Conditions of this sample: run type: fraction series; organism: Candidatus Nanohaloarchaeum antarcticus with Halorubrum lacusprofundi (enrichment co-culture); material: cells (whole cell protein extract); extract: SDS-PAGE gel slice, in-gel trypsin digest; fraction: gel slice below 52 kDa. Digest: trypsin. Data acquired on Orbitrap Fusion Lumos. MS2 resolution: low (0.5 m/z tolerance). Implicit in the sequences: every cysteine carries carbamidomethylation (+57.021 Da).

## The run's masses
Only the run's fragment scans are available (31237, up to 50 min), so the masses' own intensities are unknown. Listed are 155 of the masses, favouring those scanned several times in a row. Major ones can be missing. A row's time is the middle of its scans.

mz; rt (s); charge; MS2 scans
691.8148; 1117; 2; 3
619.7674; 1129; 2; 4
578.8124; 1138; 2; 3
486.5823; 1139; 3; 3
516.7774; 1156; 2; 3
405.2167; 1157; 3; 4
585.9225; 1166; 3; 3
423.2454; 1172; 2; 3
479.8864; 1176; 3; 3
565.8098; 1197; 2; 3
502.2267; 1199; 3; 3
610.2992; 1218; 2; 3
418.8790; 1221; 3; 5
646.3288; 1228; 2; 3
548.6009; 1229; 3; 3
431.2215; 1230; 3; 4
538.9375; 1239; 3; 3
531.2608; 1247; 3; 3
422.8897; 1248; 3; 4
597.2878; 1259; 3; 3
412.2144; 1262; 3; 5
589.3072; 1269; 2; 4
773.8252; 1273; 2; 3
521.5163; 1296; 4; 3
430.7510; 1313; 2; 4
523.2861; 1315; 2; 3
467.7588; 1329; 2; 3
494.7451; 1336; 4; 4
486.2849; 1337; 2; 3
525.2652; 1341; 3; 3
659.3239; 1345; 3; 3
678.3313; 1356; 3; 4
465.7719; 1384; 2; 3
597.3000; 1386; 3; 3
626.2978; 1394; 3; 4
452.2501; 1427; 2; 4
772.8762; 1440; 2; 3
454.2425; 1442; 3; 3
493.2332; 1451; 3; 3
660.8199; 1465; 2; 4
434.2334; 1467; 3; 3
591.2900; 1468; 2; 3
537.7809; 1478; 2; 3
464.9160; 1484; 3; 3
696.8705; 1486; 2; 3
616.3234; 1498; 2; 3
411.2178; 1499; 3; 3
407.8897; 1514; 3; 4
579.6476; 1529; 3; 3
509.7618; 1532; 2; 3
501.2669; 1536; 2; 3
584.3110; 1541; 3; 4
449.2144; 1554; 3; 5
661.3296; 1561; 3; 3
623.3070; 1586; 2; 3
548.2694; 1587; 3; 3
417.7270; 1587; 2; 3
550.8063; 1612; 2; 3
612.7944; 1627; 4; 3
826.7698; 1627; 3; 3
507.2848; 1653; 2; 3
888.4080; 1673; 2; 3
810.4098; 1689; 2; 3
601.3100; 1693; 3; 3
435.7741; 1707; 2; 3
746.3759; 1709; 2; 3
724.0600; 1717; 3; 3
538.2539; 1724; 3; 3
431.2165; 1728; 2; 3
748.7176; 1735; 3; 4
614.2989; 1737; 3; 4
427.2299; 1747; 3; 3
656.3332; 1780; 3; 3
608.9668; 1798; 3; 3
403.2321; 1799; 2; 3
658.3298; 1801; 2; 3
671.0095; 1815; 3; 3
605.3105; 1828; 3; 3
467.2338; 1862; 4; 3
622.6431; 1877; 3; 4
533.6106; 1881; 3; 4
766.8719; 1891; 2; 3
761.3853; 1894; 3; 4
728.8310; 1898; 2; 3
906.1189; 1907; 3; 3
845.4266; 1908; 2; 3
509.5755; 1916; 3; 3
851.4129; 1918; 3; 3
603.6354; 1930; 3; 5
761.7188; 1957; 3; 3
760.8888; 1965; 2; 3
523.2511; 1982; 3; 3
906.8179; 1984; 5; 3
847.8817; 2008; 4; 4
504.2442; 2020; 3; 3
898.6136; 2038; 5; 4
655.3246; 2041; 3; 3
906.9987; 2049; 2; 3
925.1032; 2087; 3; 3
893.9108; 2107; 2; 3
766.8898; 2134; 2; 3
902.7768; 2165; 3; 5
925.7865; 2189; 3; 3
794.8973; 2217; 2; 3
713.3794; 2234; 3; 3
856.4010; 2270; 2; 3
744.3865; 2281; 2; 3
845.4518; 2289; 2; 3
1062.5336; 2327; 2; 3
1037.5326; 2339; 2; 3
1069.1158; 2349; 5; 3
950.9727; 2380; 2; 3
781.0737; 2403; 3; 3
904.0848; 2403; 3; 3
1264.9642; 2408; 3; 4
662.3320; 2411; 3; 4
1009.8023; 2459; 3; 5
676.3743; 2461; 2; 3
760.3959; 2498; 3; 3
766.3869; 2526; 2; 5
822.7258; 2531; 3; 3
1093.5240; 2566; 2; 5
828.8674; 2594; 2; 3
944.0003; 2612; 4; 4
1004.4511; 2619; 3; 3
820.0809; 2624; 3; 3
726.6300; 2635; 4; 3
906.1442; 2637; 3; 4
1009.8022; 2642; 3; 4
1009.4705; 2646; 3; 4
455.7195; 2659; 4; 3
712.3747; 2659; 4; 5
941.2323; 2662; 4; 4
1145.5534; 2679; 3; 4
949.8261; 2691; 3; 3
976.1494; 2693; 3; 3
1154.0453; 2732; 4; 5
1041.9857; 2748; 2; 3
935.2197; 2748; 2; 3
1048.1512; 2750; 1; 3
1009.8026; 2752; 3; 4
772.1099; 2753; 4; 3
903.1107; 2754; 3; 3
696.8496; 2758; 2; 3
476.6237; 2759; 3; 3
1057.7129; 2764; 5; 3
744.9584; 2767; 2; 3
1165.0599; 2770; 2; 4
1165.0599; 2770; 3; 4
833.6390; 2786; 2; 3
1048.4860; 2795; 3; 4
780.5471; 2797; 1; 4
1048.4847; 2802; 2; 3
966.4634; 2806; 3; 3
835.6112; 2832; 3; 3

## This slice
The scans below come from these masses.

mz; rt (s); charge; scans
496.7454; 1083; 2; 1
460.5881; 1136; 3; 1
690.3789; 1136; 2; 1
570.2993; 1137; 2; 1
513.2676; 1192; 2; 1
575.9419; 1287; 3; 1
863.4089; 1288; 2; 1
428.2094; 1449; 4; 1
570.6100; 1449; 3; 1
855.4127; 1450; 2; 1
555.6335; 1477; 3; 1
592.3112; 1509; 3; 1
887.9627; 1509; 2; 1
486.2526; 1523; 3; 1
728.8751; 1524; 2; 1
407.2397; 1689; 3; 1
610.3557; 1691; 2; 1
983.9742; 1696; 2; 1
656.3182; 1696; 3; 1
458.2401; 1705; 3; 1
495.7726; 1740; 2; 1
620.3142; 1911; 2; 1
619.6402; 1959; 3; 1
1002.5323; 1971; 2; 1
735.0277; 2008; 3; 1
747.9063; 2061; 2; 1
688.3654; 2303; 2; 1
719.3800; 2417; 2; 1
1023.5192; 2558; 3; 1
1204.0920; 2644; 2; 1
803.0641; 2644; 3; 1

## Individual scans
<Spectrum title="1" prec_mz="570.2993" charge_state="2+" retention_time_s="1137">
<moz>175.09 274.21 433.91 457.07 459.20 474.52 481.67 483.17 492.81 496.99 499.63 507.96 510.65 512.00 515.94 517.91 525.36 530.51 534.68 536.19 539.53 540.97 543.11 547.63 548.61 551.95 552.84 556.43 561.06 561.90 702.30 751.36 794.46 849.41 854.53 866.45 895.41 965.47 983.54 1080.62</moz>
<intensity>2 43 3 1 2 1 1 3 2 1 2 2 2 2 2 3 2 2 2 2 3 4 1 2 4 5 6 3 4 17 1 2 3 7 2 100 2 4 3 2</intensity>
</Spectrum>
Marked peaks:
* 175.09 = y1+ +R
* 274.21 = y2+ +V
* 983.54 = y9+
* 536.19 = b4+
* 751.36 = b7+ +GSA
* 866.45 = b8+ +D
* 433.91 = b8++
* 849.41 = b8-NH3+
Rank 1: RELHGSADVR, probability 0.99

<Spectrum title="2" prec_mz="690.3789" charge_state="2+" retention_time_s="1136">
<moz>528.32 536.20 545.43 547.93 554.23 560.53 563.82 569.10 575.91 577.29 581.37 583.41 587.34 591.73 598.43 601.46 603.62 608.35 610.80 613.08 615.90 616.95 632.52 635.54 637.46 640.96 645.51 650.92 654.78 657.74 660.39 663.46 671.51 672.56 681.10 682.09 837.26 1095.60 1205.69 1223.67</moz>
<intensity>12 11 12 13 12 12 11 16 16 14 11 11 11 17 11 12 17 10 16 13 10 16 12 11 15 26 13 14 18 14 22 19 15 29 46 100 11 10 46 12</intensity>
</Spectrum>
Marked peaks:
* 1095.60 = y9+
* 1223.67 = y10+ +Q
* 1205.69 = b10+
* 681.10 = p-H2O++
Rank 1: RQHAVEQKLDR, probability 0.45

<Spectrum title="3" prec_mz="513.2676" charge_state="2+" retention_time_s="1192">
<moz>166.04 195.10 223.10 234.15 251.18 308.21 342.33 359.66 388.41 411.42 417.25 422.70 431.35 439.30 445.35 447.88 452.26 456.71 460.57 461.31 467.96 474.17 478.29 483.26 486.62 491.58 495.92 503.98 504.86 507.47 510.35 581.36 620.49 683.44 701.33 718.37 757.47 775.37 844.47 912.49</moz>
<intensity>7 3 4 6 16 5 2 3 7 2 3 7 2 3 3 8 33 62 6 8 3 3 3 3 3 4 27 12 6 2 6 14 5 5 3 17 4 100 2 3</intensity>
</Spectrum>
Marked peaks:
* 510.35 = y4+
* 581.36 = y5+ +A
* 718.37 = y6+ +H
* 775.37 = y7+ +G
* 388.41 = y7++
* 912.49 = y8+ +H
* 456.71 = y8++
* 251.18 = b2+ +IH
* 308.21 = b3+ +G
* 445.35 = b4+ +H
* 701.33 = y6-NH3+
* 757.47 = y7-H2O+
* 447.88 = y8-H2O++
Rank 1: IHGHATFSR, probability 0.90

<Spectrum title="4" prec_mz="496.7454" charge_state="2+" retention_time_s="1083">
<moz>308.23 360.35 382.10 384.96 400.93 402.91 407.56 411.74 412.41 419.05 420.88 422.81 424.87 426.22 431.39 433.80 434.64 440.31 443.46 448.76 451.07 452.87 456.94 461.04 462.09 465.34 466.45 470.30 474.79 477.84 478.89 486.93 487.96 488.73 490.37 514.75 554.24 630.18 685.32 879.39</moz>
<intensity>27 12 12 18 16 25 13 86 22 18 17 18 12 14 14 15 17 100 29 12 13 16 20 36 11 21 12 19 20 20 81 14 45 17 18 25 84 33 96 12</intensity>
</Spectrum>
Marked peaks:
* 360.35 = y3+ +NAR
* 554.24 = y5+ +GH
* 685.32 = y6+ +M
* 411.74 = y7++ +H
* 879.39 = y8+ +G
* 440.31 = y8++
* 308.23 = b3+ +IGH
* 487.96 = p-H2O++
Rank 1: IGHMGHNAR, probability 0.99

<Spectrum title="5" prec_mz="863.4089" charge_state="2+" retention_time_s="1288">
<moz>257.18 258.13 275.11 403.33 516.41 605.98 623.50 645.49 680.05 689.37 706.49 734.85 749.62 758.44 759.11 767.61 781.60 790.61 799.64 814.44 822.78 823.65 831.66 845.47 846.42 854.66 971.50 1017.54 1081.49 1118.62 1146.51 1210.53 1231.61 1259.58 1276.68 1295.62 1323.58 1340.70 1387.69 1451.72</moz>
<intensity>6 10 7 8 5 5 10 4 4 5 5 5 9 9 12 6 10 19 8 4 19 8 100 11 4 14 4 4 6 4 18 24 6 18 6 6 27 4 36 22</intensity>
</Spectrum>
Marked peaks:
* 275.11 = y2+ +QK
* 403.33 = y3+ +K
* 516.41 = y4+ +I
* 645.49 = y5+ +E
* 831.66 = y7+ +GE
* 623.50 = y10++ +ERE
* 1081.49 = b9+
* 1210.53 = b10+ +E
* 605.98 = b10++
* 1323.58 = b11+ +I
* 1451.72 = b12+ +K
* 790.61 = b13++ +Q
* 257.18 = y2-H2O+
* 258.13 = y2-NH3+
* 814.44 = y7-NH3+
* 1295.62 = a11+
* 854.66 = p-H2O++
Rank 1: FAM[Oxidation]DEREGEEIKQK, probability 0.99

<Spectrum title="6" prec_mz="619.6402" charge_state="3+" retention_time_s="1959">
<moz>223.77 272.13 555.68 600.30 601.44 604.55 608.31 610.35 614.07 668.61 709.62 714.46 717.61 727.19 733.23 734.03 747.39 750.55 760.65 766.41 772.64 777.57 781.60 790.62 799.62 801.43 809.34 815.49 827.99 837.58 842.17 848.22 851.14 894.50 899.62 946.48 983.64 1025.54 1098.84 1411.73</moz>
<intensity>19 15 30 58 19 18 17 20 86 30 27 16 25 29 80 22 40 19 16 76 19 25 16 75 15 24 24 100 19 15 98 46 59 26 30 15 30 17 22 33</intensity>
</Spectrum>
Marked peaks:
* 223.77 = y3++ +RDR
* 777.57 = y14++
* 851.14 = y15++ +F
* 747.39 = b7+
* 894.50 = b8+ +F
* 1025.54 = b9+ +M
* 1411.73 = b13+
* 842.17 = b15++ +RD
* 272.13 = y2-H2O+
* 714.46 = y6-NH3+
* 815.49 = y7-NH3+
* 946.48 = y8-NH3+
* 600.30 = b6-H2O+ or y5-H2O+
* 614.07 = p-H2O+++
Rank 1: RFSGVAEFMTIGDRDR, probability 0.98

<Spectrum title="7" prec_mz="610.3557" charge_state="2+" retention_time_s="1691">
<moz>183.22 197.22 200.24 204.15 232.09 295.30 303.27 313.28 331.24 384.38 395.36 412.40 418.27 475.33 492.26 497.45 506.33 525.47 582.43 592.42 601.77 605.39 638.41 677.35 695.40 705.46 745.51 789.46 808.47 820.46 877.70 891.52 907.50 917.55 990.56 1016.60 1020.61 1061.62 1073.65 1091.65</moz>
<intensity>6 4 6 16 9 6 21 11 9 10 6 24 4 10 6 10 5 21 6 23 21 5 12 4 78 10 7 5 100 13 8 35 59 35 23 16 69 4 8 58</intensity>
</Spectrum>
Marked peaks:
* 204.15 = y2+ +GK
* 303.27 = y3+ +V
* 418.27 = y4+ +D
* 475.33 = y5+ +G
* 638.41 = y6+ +Y
* 695.40 = y7+ +G
* 808.47 = y8+ +I
* 907.50 = y9+ +V
* 1020.61 = y10+ +L
* 1091.65 = y11+ +A
* 200.24 = b2+ +KA
* 313.28 = b3+ +L
* 412.40 = b4+ +V
* 525.47 = b5+ +I
* 582.43 = b6+ +G
* 745.51 = b7+ +Y
* 917.55 = b9+ +GD
* 1016.60 = b10+ +V
* 677.35 = y7-H2O+
* 183.22 = b2-NH3+
* 295.30 = b3-H2O+
* 395.36 = b4-NH3+
* 384.38 = a4+
* 497.45 = a5+
Rank 1: KALVIGYGDVGK, probability 0.99

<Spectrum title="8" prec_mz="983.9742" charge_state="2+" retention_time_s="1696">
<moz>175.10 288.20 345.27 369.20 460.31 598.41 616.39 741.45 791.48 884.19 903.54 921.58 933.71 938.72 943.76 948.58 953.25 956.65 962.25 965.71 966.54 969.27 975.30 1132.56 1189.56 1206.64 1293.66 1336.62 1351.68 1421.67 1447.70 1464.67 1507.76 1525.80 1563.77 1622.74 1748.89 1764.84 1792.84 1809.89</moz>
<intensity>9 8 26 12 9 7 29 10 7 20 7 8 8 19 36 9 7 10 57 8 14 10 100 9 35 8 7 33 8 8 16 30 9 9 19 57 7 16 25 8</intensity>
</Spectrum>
Marked peaks:
* 175.10 = y1+ +R
* 345.27 = y3+ +AV
* 460.31 = y4+ +D
* 616.39 = y5+ +R
* 1206.64 = y11+
* 741.45 = y13++ +QF
* 884.19 = y16++ +SVV
* 933.71 = y17++ +V
* 288.20 = b3+ +TVS
* 1351.68 = b13+
* 1507.76 = b14+ +R
* 1622.74 = b15+ +D
* 1792.84 = b17+ +AV
* 598.41 = y5-H2O+
* 1132.56 = y10-NH3+
* 1189.56 = y11-NH3+
* 1336.62 = y12-NH3+
* 1464.67 = y13-NH3+
* 1563.77 = y14-NH3+
* 1748.89 = y16-H2O+
* 369.20 = b4-H2O+
* 1764.84 = a17+
* 975.30 = p-H2O++
Rank 1: TVSVVQFGGSNCDRDAVR, probability 0.99

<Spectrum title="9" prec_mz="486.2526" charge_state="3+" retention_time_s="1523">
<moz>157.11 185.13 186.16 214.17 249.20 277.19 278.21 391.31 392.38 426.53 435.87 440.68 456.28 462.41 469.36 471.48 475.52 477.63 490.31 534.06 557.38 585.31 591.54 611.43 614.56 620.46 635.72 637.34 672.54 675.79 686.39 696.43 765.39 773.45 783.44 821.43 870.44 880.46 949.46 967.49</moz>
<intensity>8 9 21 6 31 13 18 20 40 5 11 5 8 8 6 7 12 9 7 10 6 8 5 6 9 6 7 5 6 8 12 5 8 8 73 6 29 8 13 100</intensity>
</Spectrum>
Marked peaks:
* 456.28 = y4+
* 585.31 = y5+ +E
* 686.39 = y6+ +T
* 783.44 = y7+ +P
* 392.38 = y7++
* 870.44 = y8+ +S
* 435.87 = y8++
* 967.49 = y9+ +P
* 534.06 = y10++ +V
* 672.54 = y12++ +YN
* 277.19 = b2+ +LY
* 391.31 = b3+ +N
* 490.31 = b4+ +V
* 620.46 = b11++
* 765.39 = y7-H2O+
* 949.46 = y9-H2O+
* 475.52 = y9-H2O++
* 611.43 = b11-H2O++
* 249.20 = a2+
Rank 1: LYNVPSPTEHTAK, probability 0.99

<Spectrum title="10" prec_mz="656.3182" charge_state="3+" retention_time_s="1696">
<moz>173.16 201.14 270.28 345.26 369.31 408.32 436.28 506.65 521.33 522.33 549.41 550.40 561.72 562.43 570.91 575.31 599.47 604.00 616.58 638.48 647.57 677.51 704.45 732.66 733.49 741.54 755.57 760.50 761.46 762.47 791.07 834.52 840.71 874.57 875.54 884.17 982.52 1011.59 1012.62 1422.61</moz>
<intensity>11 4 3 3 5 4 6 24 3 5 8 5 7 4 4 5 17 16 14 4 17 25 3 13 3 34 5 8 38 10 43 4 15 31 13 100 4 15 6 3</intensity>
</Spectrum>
The same neutral mass as scan 8, at another charge and at about the same time. The peaks in common include scan 8's y3+, y5+, y13++ and y16++.
Marked peaks:
* 345.26 = y3+ +AVR
* 616.58 = y5+ +RD
* 575.31 = y10++
* 604.00 = y11++ +G
* 677.51 = y12++ +F
* 741.54 = y13++ +Q
* 791.07 = y14++ +V
* 840.71 = y15++ +V
* 884.17 = y16++ +S
* 201.14 = b2+ +TV
* 761.46 = b7+
* 599.47 = y5-NH3+
* 732.66 = y13-H2O++
* 270.28 = b3-H2O+
* 369.31 = b4-H2O+
* 173.16 = a2+ or y3++
* 762.47 = b7+ 13C
Rank 1: TVSVVQFGGSNCDRDAVR, probability 0.99

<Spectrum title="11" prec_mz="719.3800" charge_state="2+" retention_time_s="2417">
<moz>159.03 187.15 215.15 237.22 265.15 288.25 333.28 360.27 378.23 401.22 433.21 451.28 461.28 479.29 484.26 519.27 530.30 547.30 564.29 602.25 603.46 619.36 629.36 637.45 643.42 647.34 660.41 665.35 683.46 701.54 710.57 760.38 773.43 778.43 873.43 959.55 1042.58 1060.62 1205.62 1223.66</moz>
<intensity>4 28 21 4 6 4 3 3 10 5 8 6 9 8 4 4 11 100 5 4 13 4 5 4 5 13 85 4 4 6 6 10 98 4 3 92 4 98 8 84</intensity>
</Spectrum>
Marked peaks:
* 547.30 = y5+
* 660.41 = y6+ +L
* 773.43 = y7+ +L
* 959.55 = y8+ +W
* 1060.62 = y9+ +T
* 1223.66 = y10+ +Y
* 215.15 = b2+ +TL
* 378.23 = b3+ +Y
* 479.29 = b4+ +T
* 665.35 = b5+ +W
* 778.43 = b6+ +L
* 433.21 = y4-NH3+
* 530.30 = y5-NH3+
* 643.42 = y6-NH3+
* 1042.58 = y9-H2O+
* 1205.62 = y10-H2O+
* 603.46 = y10-H2O++
* 360.27 = b3-H2O+
* 461.28 = b4-H2O+
* 647.34 = b5-H2O+
* 760.38 = b6-H2O+
* 873.43 = b7-H2O+
* 187.15 = a2+
* 451.28 = a4+
* 637.45 = a5+
* 710.57 = p-H2O++
* 159.03 = immonium W
Rank 1: TLYTWLLPMGSR, probability 0.99

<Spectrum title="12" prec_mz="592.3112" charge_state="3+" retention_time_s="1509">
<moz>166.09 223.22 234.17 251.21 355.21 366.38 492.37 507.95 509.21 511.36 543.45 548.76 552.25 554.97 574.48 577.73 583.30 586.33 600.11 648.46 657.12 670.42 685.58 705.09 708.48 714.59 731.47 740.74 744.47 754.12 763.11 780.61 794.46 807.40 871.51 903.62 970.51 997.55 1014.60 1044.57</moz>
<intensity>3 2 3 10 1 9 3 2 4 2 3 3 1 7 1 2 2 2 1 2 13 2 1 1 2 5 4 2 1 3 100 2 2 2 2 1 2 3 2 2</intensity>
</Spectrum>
Marked peaks:
* 731.47 = y6+
* 366.38 = y6++
* 1014.60 = y9+ +PAD
* 543.45 = y10++ +A
* 657.12 = y12++ +NL
* 763.11 = y14++ +PD
* 509.21 = y14+++
* 554.97 = y15+++ +H
* 251.21 = b2+ +IH
* 1044.57 = b10+
* 997.55 = y9-NH3+
* 754.12 = y14-H2O++
* 223.22 = a2+
Rank 1: IHPDNLAPADVRETAR, probability 0.90

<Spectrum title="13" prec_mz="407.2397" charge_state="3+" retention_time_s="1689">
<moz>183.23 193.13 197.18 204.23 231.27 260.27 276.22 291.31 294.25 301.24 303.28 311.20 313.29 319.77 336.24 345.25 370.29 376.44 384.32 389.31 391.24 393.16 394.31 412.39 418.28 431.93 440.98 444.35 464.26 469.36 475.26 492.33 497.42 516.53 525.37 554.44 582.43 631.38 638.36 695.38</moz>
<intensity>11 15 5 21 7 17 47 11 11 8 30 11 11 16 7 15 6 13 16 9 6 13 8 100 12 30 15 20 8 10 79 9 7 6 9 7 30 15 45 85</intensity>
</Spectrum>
The same neutral mass as scan 7, at another charge and at about the same time. Shared peaks include scan 7's b5+, b6+, y2+, y3+, y4+, y5+, y6+ and y7+.
Marked peaks:
* 204.23 = y2+ +GK
* 303.28 = y3+ +V
* 418.28 = y4+ +D
* 475.26 = y5+ +G
* 638.36 = y6+ +Y
* 319.77 = y6++
* 695.38 = y7+ +G
* 313.29 = b3+ +KAL
* 412.39 = b4+ +V
* 525.37 = b5+ +I
* 582.43 = b6+ +G
* 384.32 = a4+
* 497.42 = a5+
Rank 1: KALVIGYGDVGK, probability 0.99

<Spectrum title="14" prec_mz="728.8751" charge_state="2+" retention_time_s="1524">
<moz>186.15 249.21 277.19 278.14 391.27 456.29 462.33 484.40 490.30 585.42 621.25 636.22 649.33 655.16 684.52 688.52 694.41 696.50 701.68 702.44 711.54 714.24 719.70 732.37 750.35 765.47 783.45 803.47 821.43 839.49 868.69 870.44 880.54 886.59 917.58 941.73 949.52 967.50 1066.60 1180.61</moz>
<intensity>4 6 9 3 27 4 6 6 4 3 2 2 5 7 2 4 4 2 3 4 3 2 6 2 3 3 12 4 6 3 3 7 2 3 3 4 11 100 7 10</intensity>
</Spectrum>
Same neutral mass as scan 9, at another charge and at about the same time. The peaks in common include that scan's b2+, b3+, b4+, y4+, y5+, y7+, y8+ and y9+.
Marked peaks:
* 456.29 = y4+
* 585.42 = y5+ +E
* 783.45 = y7+ +PT
* 870.44 = y8+ +S
* 967.50 = y9+ +P
* 484.40 = y9++
* 1066.60 = y10+ +V
* 1180.61 = y11+ +N
* 277.19 = b2+ +LY
* 391.27 = b3+ +N
* 490.30 = b4+ +V
* 765.47 = y7-H2O+
* 949.52 = y9-H2O+
* 249.21 = a2+
* 462.33 = a4+
Rank 1: LYNVPSPTEHTAK, probability 0.99

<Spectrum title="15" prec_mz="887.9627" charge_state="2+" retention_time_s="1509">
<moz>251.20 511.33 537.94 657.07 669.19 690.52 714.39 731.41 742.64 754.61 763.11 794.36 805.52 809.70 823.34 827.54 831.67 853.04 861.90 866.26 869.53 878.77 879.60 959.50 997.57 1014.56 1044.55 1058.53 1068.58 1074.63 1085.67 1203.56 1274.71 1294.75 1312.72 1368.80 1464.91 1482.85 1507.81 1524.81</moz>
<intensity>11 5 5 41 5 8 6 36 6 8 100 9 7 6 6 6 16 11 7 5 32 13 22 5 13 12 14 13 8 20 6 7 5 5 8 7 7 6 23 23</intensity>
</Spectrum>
The same neutral mass as scan 12, at another charge and at about the same time. Shared peaks include that scan's b2+, b10+, y6+, y9+, y12++ and y14++.
Marked peaks:
* 731.41 = y6+
* 1014.56 = y9+ +PAD
* 1085.67 = y10+ +A
* 1312.72 = y12+ +NL
* 657.07 = y12++
* 1524.81 = y14+ +PD
* 763.11 = y14++
* 831.67 = y15++ +H
* 251.20 = b2+ +IH
* 690.52 = b6+
* 1044.55 = b10+
* 997.57 = y9-NH3+
* 1068.58 = y10-NH3+
* 1294.75 = y12-H2O+
* 1507.81 = y14-NH3+
* 878.77 = p-H2O++
Rank 1: IHPDNLAPADVRETAR, probability 0.90

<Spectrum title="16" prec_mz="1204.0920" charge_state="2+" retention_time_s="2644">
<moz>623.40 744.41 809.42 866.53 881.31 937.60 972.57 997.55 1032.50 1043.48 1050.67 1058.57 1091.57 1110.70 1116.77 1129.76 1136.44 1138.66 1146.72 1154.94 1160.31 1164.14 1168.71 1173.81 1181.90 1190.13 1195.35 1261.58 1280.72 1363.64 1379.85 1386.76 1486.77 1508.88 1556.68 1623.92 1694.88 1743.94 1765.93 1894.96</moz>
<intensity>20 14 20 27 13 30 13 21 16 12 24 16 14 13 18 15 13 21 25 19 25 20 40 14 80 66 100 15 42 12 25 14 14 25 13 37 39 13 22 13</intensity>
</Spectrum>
Marked peaks:
* 623.40 = y5+
* 809.42 = y6+ +W
* 866.53 = y7+ +G
* 937.60 = y8+ +A
* 1050.67 = y9+ +I
* 1280.72 = y11+ +TE
* 1379.85 = y12+ +V
* 1508.88 = y13+ +E
* 1623.92 = y14+ +D
* 1694.88 = y15+ +A
* 1765.93 = y16+ +A
* 1894.96 = y17+ +E
* 1168.71 = y22++
* 1195.35 = p-H2O++
Rank 1: ALAAADEAADEVTEIAGWYATLR, probability 0.99

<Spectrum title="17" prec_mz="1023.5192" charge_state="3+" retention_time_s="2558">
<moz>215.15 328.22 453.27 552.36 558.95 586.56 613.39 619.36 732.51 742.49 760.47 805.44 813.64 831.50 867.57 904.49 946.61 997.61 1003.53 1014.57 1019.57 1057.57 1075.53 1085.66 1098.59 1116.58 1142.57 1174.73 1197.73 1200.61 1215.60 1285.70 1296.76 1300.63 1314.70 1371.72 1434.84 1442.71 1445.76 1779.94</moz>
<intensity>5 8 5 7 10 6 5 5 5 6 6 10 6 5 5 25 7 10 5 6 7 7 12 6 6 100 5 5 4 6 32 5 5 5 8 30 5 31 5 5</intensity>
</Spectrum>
Marked peaks:
* 619.36 = y5+
* 805.44 = y7+ +GE
* 904.49 = y8+ +V
* 1019.57 = y9+ +D
* 1116.58 = y10+ +P
* 558.95 = y10++
* 1215.60 = y11+ +V
* 1314.70 = y12+ +V
* 1371.72 = y13+ +G
* 1442.71 = y14+ +A
* 997.61 = y20++
* 215.15 = b2+ +TL
* 328.22 = b3+ +L
* 613.39 = b6+ +VDA
* 760.47 = b7+ +F
* 831.50 = b8+ +A
* 946.61 = b9+ +D
* 1075.53 = b10+ +E
* 1285.70 = b12+ +PL
* 1098.59 = y10-H2O+
* 1197.73 = y11-H2O+
* 1296.76 = y12-H2O+
* 742.49 = b7-H2O+
* 1057.57 = b10-H2O+
* 732.51 = a7+
Rank 1: TLLVDAFADEPLAGNVAGVVPDVGELSEDR, probability 0.99

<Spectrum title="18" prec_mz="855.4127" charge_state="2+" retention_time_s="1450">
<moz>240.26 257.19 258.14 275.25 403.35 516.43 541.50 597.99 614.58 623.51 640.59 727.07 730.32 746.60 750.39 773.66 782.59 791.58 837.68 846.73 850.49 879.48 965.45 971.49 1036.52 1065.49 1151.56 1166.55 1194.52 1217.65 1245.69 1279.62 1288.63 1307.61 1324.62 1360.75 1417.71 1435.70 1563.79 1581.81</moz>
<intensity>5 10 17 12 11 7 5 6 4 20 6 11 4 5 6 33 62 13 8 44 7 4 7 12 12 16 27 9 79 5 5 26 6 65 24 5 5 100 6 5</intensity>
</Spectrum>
Against scan 5, the neutral mass is about 15.99 Da lighter. The peaks in common include that scan's y2+, y3+, y4+ and y10++. Moved by the same mass, divided by the ion's charge: that scan's b9+ to 1065.49, b10+ to 1194.52, b10++ to 597.99, b11+ to 1307.61, b12+ to 1435.70.
Marked peaks:
* 275.25 = y2+ +QK
* 403.35 = y3+ +K
* 516.43 = y4+ +I
* 1245.69 = y10+
* 623.51 = y10++
* 1360.75 = y11+ +D
* 746.60 = y12++ +M
* 750.39 = b6+
* 879.48 = b7+ +E
* 1065.49 = b9+ +GE
* 1194.52 = b10+ +E
* 597.99 = b10++
* 1307.61 = b11+ +I
* 1435.70 = b12+ +K
* 1563.79 = b13+ +Q
* 257.19 = y2-H2O+
* 258.14 = y2-NH3+
* 614.58 = y10-H2O++
* 1417.71 = b12-H2O+
* 1166.55 = a10+
* 1279.62 = a11+
* 846.73 = p-H2O++
Rank 1: FAMDEREGEEIKQK, probability 0.99

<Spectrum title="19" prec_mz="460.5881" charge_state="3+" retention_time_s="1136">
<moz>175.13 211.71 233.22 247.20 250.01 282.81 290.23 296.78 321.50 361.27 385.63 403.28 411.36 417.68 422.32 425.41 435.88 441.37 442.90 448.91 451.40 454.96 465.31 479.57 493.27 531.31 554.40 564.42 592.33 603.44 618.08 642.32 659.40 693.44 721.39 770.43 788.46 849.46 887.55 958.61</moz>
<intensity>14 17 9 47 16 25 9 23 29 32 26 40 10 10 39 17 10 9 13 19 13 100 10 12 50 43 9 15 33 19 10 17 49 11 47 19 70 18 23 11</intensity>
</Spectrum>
Marked peaks:
* 175.13 = y1+ +R
* 290.23 = y2+ +D
* 403.28 = y3+ +L
* 531.31 = y4+ +K
* 659.40 = y5+ +Q
* 788.46 = y6+ +E
* 887.55 = y7+ +V
* 958.61 = y8+ +A
* 422.32 = b3+ +RQH
* 211.71 = b3++
* 493.27 = b4+ +A
* 247.20 = b4++
* 592.33 = b5+ +V
* 721.39 = b6+ +E
* 361.27 = b6++
* 849.46 = b7+ +Q
* 425.41 = b7++
* 770.43 = y6-H2O+
* 465.31 = a4+
* 296.78 = b5++ or y7+++
* 603.44 = b10++ or y10-H2O++
* 454.96 = p-H2O+++
Rank 1: RQHAVEQKLDR, probability 0.99

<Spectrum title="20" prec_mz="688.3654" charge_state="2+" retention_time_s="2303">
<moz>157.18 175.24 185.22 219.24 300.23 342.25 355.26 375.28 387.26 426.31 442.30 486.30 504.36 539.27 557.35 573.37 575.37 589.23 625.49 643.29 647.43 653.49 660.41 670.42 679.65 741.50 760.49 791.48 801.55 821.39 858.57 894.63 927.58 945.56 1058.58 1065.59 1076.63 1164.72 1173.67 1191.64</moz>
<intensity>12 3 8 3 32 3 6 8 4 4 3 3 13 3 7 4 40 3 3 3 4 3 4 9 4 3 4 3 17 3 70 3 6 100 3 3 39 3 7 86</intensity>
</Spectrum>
Marked peaks:
* 175.24 = y1+ +R
* 375.28 = y3+ +SI
* 504.36 = y4+ +E
* 575.37 = y5+ +A
* 801.55 = y7+ +LL
* 858.57 = y8+ +G
* 945.56 = y9+ +S
* 1076.63 = y10+ +M
* 1191.64 = y11+ +D
* 185.22 = b2+ +AL
* 300.23 = b3+ +D
* 486.30 = y4-H2O+
* 927.58 = y9-H2O+
* 1058.58 = y10-H2O+
* 660.41 = a7+
* 157.18 = a2+ or y1-H2O+
* 670.42 = b7-H2O+ or y6-H2O+
* 679.65 = p-H2O++
Rank 1: ALDMSGLLAESIR, probability 0.99

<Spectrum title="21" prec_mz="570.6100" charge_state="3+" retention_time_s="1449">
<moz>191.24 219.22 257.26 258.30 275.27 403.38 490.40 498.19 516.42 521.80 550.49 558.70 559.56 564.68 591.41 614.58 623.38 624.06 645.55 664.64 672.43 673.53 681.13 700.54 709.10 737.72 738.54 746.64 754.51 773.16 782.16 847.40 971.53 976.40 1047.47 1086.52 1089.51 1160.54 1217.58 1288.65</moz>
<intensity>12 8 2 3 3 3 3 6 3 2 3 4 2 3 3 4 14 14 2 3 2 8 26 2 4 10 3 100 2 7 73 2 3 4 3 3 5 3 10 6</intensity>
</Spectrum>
Same neutral mass as scan 18, in a different charge state and at about the same time. Shared peaks include that scan's y2+, y3+, y4+, y10++ and y12++.
Marked peaks:
* 275.27 = y2+ +QK
* 403.38 = y3+ +K
* 516.42 = y4+ +I
* 645.55 = y5+ +E
* 623.38 = y10++
* 681.13 = y11++ +D
* 746.64 = y12++ +M
* 782.16 = y13++ +A
* 219.22 = b2+ +FA
* 257.26 = y2-H2O+
* 258.30 = y2-NH3+
* 614.58 = y10-H2O++
* 737.72 = y12-H2O++
* 1047.47 = b9-H2O+
* 191.24 = a2+
Rank 1: FAMDEREGEEIKQK, probability 0.99

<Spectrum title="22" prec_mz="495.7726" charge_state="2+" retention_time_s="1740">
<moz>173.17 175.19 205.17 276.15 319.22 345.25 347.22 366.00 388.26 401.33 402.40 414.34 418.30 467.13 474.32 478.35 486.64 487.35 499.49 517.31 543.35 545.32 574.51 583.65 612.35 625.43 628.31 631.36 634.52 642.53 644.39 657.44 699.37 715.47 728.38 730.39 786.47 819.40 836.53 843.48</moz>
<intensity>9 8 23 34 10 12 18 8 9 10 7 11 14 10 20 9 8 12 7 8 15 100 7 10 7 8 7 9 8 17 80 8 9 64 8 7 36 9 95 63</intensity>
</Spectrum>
Marked peaks:
* 175.19 = y1+ +R
* 345.25 = y3+ +IG
* 474.32 = y4+ +E
* 545.32 = y5+ +A
* 644.39 = y6+ +V
* 715.47 = y7+ +A
* 786.47 = y8+ +A
* 843.48 = y9+ +G
* 205.17 = b2+ +FG
* 276.15 = b3+ +A
* 347.22 = b4+ +A
* 517.31 = b6+ +VA
* 499.49 = b6-H2O+
* 628.31 = b7-H2O+
* 319.22 = a4+
* 418.30 = a5+
* 486.64 = p-H2O++
Rank 1: FGAAVAEIGR, probability 0.99

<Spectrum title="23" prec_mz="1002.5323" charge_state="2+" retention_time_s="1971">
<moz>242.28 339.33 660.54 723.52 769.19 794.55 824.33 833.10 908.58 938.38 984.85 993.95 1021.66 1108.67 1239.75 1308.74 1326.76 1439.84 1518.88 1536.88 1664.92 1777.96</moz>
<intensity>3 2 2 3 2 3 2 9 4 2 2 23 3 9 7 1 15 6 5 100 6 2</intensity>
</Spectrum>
Marked peaks:
* 723.52 = y7+
* 794.55 = y8+ +A
* 908.58 = y9+ +N
* 1021.66 = y10+ +L
* 1108.67 = y11+ +S
* 1239.75 = y12+ +M
* 1326.76 = y13+ +S
* 1439.84 = y14+ +L
* 1536.88 = y15+ +P
* 769.19 = y15++
* 1664.92 = y16+ +K
* 833.10 = y16++
* 1777.96 = y17+ +I
* 1308.74 = y13-H2O+
* 1518.88 = y15-H2O+
* 824.33 = y16-H2O++
* 660.54 = b6-H2O+
* 993.95 = p-H2O++
Rank 1: EPIKPLSMSLNAGASYVAR, probability 0.99

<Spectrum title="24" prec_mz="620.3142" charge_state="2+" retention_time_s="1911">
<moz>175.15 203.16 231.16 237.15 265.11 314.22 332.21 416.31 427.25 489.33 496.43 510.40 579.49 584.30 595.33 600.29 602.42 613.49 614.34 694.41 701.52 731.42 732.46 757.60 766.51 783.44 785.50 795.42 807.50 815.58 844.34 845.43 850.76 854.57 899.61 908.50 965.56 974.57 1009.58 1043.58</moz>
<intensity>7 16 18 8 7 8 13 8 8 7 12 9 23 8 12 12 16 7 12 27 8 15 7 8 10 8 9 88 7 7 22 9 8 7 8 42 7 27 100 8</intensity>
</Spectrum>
Marked peaks:
* 175.15 = y1+ +R
* 416.31 = y3+ +LQ
* 579.49 = y4+ +Y
* 694.41 = y5+ +D
* 795.42 = y6+ +T
* 908.50 = y7+ +L
* 1009.58 = y8+ +T
* 231.16 = b2+ +TE
* 332.21 = b3+ +T
* 496.43 = y8-H2O++
* 314.22 = b3-H2O+
* 427.25 = b4-H2O+
* 203.16 = a2+
Rank 1: TETLTDYLQR, probability 0.99

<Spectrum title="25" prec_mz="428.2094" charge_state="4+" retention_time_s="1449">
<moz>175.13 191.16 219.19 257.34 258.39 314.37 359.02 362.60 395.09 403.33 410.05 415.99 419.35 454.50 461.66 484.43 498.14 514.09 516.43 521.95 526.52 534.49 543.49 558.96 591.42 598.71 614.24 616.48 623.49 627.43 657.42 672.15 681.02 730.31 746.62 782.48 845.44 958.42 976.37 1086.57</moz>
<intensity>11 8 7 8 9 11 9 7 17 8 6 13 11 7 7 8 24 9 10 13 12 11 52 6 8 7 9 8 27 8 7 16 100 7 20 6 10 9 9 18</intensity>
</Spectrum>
Same neutral mass as scan 21, in a different charge state and at about the same time. Shared peaks include scan 21's b2+, y3+, y4+, y10++, y11++ and y12++.
Marked peaks:
* 403.33 = y3+ +KQK
* 516.43 = y4+ +I
* 558.96 = y9++
* 623.49 = y10++ +E
* 681.02 = y11++ +D
* 454.50 = y11+++
* 746.62 = y12++ +M
* 219.19 = b2+ +FA
* 627.43 = y5-H2O+
* 191.16 = a2+
* 415.99 = y10+++ or y7++
* 498.14 = y12+++ or y4-H2O+
* 521.95 = y13+++ or b13+++
Rank 1: FAMDEREGEEIKQK, probability 0.99

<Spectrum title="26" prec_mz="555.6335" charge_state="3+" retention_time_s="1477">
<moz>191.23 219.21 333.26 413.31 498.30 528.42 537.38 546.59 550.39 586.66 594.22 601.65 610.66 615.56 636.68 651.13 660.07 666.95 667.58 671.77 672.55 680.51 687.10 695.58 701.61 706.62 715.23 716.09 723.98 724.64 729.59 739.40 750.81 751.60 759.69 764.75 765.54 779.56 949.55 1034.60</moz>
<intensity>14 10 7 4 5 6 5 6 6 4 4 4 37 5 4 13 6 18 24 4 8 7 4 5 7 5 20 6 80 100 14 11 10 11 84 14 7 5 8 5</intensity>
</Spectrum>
Marked peaks:
* 413.31 = y3+ +HEK
* 739.40 = y7+
* 949.55 = y9+ +PI
* 610.66 = y11++ +NR
* 666.95 = y12++ +I
* 723.98 = y13++ +N
* 759.69 = y14++ +A
* 219.21 = b2+ +FA
* 333.26 = b3+ +N
* 695.58 = b13++
* 594.22 = y5-NH3+
* 191.23 = a2+
* 715.23 = y13-H2O++ or y13-NH3++
Rank 1: FANINRPIAGPTHEK, probability 0.99

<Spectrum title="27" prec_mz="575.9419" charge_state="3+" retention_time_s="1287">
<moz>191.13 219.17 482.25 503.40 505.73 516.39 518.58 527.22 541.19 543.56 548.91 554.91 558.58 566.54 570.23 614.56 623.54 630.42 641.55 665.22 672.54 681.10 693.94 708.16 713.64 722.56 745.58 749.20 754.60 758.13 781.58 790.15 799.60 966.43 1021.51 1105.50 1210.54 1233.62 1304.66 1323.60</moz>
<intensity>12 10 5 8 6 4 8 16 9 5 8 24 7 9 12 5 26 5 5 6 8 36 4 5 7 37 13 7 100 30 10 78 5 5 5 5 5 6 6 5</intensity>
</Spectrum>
Same neutral mass as scan 5, at another charge and at about the same time. Shared peaks include scan 5's b10+, b11+, y4+ and y10++.
Marked peaks:
* 516.39 = y4+
* 623.54 = y10++
* 681.10 = y11++ +D
* 754.60 = y12++ +M[Oxidation]
* 503.40 = y12+++
* 790.15 = y13++ +A
* 219.17 = b2+ +FA
* 541.19 = b9++
* 1210.54 = b10+ +E
* 1323.60 = b11+ +I
* 614.56 = y10-H2O++
* 745.58 = y12-H2O++
* 749.20 = b6-NH3+
* 191.13 = a2+
* 527.22 = y13+++ or b13+++
* 781.58 = b13-H2O++ or y13-NH3++
* 570.23 = p-H2O+++
Rank 1: FAM[Oxidation]DEREGEEIKQK, probability 0.99

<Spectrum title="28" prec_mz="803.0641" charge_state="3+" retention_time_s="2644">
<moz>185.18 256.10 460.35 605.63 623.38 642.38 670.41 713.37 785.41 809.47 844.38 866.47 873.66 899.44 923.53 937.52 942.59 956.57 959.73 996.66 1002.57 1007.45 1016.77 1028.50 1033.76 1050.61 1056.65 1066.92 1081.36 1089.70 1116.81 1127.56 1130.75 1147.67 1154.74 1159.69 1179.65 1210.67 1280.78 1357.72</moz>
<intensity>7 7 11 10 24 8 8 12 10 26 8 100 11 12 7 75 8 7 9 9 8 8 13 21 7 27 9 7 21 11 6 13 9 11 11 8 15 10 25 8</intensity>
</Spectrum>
The same neutral mass as scan 16, in a different charge state and at about the same time. Recurring here: that scan's y5+, y6+, y7+, y8+, y9+ and y11+.
Marked peaks:
* 460.35 = y4+
* 623.38 = y5+ +Y
* 809.47 = y6+ +W
* 866.47 = y7+ +G
* 937.52 = y8+ +A
* 1050.61 = y9+ +I
* 1179.65 = y10+ +E
* 1280.78 = y11+ +T
* 185.18 = b2+ +AL
* 256.10 = b3+ +A
* 642.38 = b7+
* 713.37 = b8+ +A
* 899.44 = b10+ +AD
* 1028.50 = b11+ +E
* 1127.56 = b12+ +V
* 1357.72 = b14+ +TE
* 996.66 = y18-H2O++
* 1159.69 = y22-H2O++
* 1210.67 = b13-H2O+
* 670.41 = b14-H2O++
Rank 1: ALAAADEAADEVTEIAGWYATLR, probability 0.99

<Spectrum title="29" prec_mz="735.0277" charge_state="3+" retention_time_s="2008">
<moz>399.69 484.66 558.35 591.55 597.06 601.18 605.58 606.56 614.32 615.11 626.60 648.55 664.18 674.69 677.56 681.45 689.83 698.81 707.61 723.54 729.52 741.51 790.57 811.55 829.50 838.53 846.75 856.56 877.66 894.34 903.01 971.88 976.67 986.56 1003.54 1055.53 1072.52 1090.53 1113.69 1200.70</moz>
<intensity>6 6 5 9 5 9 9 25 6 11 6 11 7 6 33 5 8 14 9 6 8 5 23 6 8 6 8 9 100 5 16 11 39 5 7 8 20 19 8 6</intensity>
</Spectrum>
Marked peaks: no assignments
Rank 1: no reliable match

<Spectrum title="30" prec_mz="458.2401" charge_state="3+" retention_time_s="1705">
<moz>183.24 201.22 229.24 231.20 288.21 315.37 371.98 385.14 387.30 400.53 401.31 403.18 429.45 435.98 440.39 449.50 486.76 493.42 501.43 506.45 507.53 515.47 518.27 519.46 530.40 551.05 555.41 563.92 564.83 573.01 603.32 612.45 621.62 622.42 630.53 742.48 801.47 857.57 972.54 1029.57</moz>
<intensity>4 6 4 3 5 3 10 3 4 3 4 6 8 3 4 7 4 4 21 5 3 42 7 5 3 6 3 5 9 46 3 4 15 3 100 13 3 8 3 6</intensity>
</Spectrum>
Marked peaks:
* 231.20 = y2+ +VL
* 387.30 = y3+ +R
* 501.43 = y4+ +N
* 315.37 = y5++ +K
* 742.48 = y6+ +L
* 371.98 = y6++
* 857.57 = y7+ +D
* 429.45 = y7++
* 972.54 = y8+ +D
* 486.76 = y8++
* 1029.57 = y9+ +G
* 515.47 = y9++
* 573.01 = y10++ +D
* 630.53 = y11++ +D
* 229.24 = b2+ +LD
* 401.31 = b4+ +DG
* 506.45 = y9-H2O++
* 621.62 = b11++ or y11-H2O++
Rank 1: LDDGDDLKNRVL, probability 0.99

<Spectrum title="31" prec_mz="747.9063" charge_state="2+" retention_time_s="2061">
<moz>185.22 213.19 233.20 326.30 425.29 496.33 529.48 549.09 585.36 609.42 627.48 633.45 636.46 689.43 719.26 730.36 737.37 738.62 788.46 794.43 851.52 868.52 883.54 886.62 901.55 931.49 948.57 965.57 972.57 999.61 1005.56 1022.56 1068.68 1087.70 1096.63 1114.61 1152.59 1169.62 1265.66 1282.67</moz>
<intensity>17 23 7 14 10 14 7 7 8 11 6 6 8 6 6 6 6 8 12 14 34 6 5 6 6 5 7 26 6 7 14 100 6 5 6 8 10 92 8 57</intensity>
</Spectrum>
Marked peaks:
* 425.29 = y3+ +SYR
* 496.33 = y4+ +A
* 609.42 = y5+ +I
* 737.37 = y6+ +Q
* 794.43 = y7+ +G
* 851.52 = y8+ +G
* 965.57 = y9+ +N
* 1022.56 = y10+ +G
* 1169.62 = y11+ +F
* 585.36 = y11++
* 1282.67 = y12+ +L
* 213.19 = b2+ +VI
* 326.30 = b3+ +L
* 886.62 = b9+
* 999.61 = b10+ +I
* 948.57 = y9-NH3+
* 1005.56 = y10-NH3+
* 1152.59 = y11-NH3+
* 1265.66 = y12-NH3+
* 689.43 = y13-H2O++
* 627.48 = b6-NH3+
* 868.52 = b9-H2O+
* 185.22 = a2+
* 738.62 = p-H2O++
Rank 1: VILFGNGGQIASYR, probability 0.99

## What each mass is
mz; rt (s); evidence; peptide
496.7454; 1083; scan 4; IGHMGHNAR
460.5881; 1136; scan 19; RQHAVEQKLDR
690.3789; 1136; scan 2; RQHAVEQKLDR (only a guess)
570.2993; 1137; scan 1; RELHGSADVR
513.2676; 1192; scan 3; IHGHATFSR
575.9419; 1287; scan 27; FAM[Oxidation]DEREGEEIKQK
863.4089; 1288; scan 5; FAM[Oxidation]DEREGEEIKQK
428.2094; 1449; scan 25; FAMDEREGEEIKQK
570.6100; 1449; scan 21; FAMDEREGEEIKQK
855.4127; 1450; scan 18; FAMDEREGEEIKQK
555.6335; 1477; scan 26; FANINRPIAGPTHEK
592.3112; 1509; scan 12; IHPDNLAPADVRETAR
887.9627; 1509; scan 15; IHPDNLAPADVRETAR
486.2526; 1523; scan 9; LYNVPSPTEHTAK
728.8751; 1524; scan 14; LYNVPSPTEHTAK
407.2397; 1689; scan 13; KALVIGYGDVGK
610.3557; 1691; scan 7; KALVIGYGDVGK
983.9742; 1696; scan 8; TVSVVQFGGSNCDRDAVR
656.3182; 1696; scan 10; TVSVVQFGGSNCDRDAVR
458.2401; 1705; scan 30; LDDGDDLKNRVL
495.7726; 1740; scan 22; FGAAVAEIGR
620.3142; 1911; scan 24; TETLTDYLQR
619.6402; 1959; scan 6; RFSGVAEFMTIGDRDR
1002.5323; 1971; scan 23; EPIKPLSMSLNAGASYVAR
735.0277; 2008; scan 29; unknown
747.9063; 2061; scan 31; VILFGNGGQIASYR
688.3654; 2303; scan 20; ALDMSGLLAESIR
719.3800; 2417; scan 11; TLYTWLLPMGSR
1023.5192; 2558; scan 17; TLLVDAFADEPLAGNVAGVVPDVGELSEDR
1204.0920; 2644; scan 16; ALAAADEAADEVTEIAGWYATLR
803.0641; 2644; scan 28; ALAAADEAADEVTEIAGWYATLR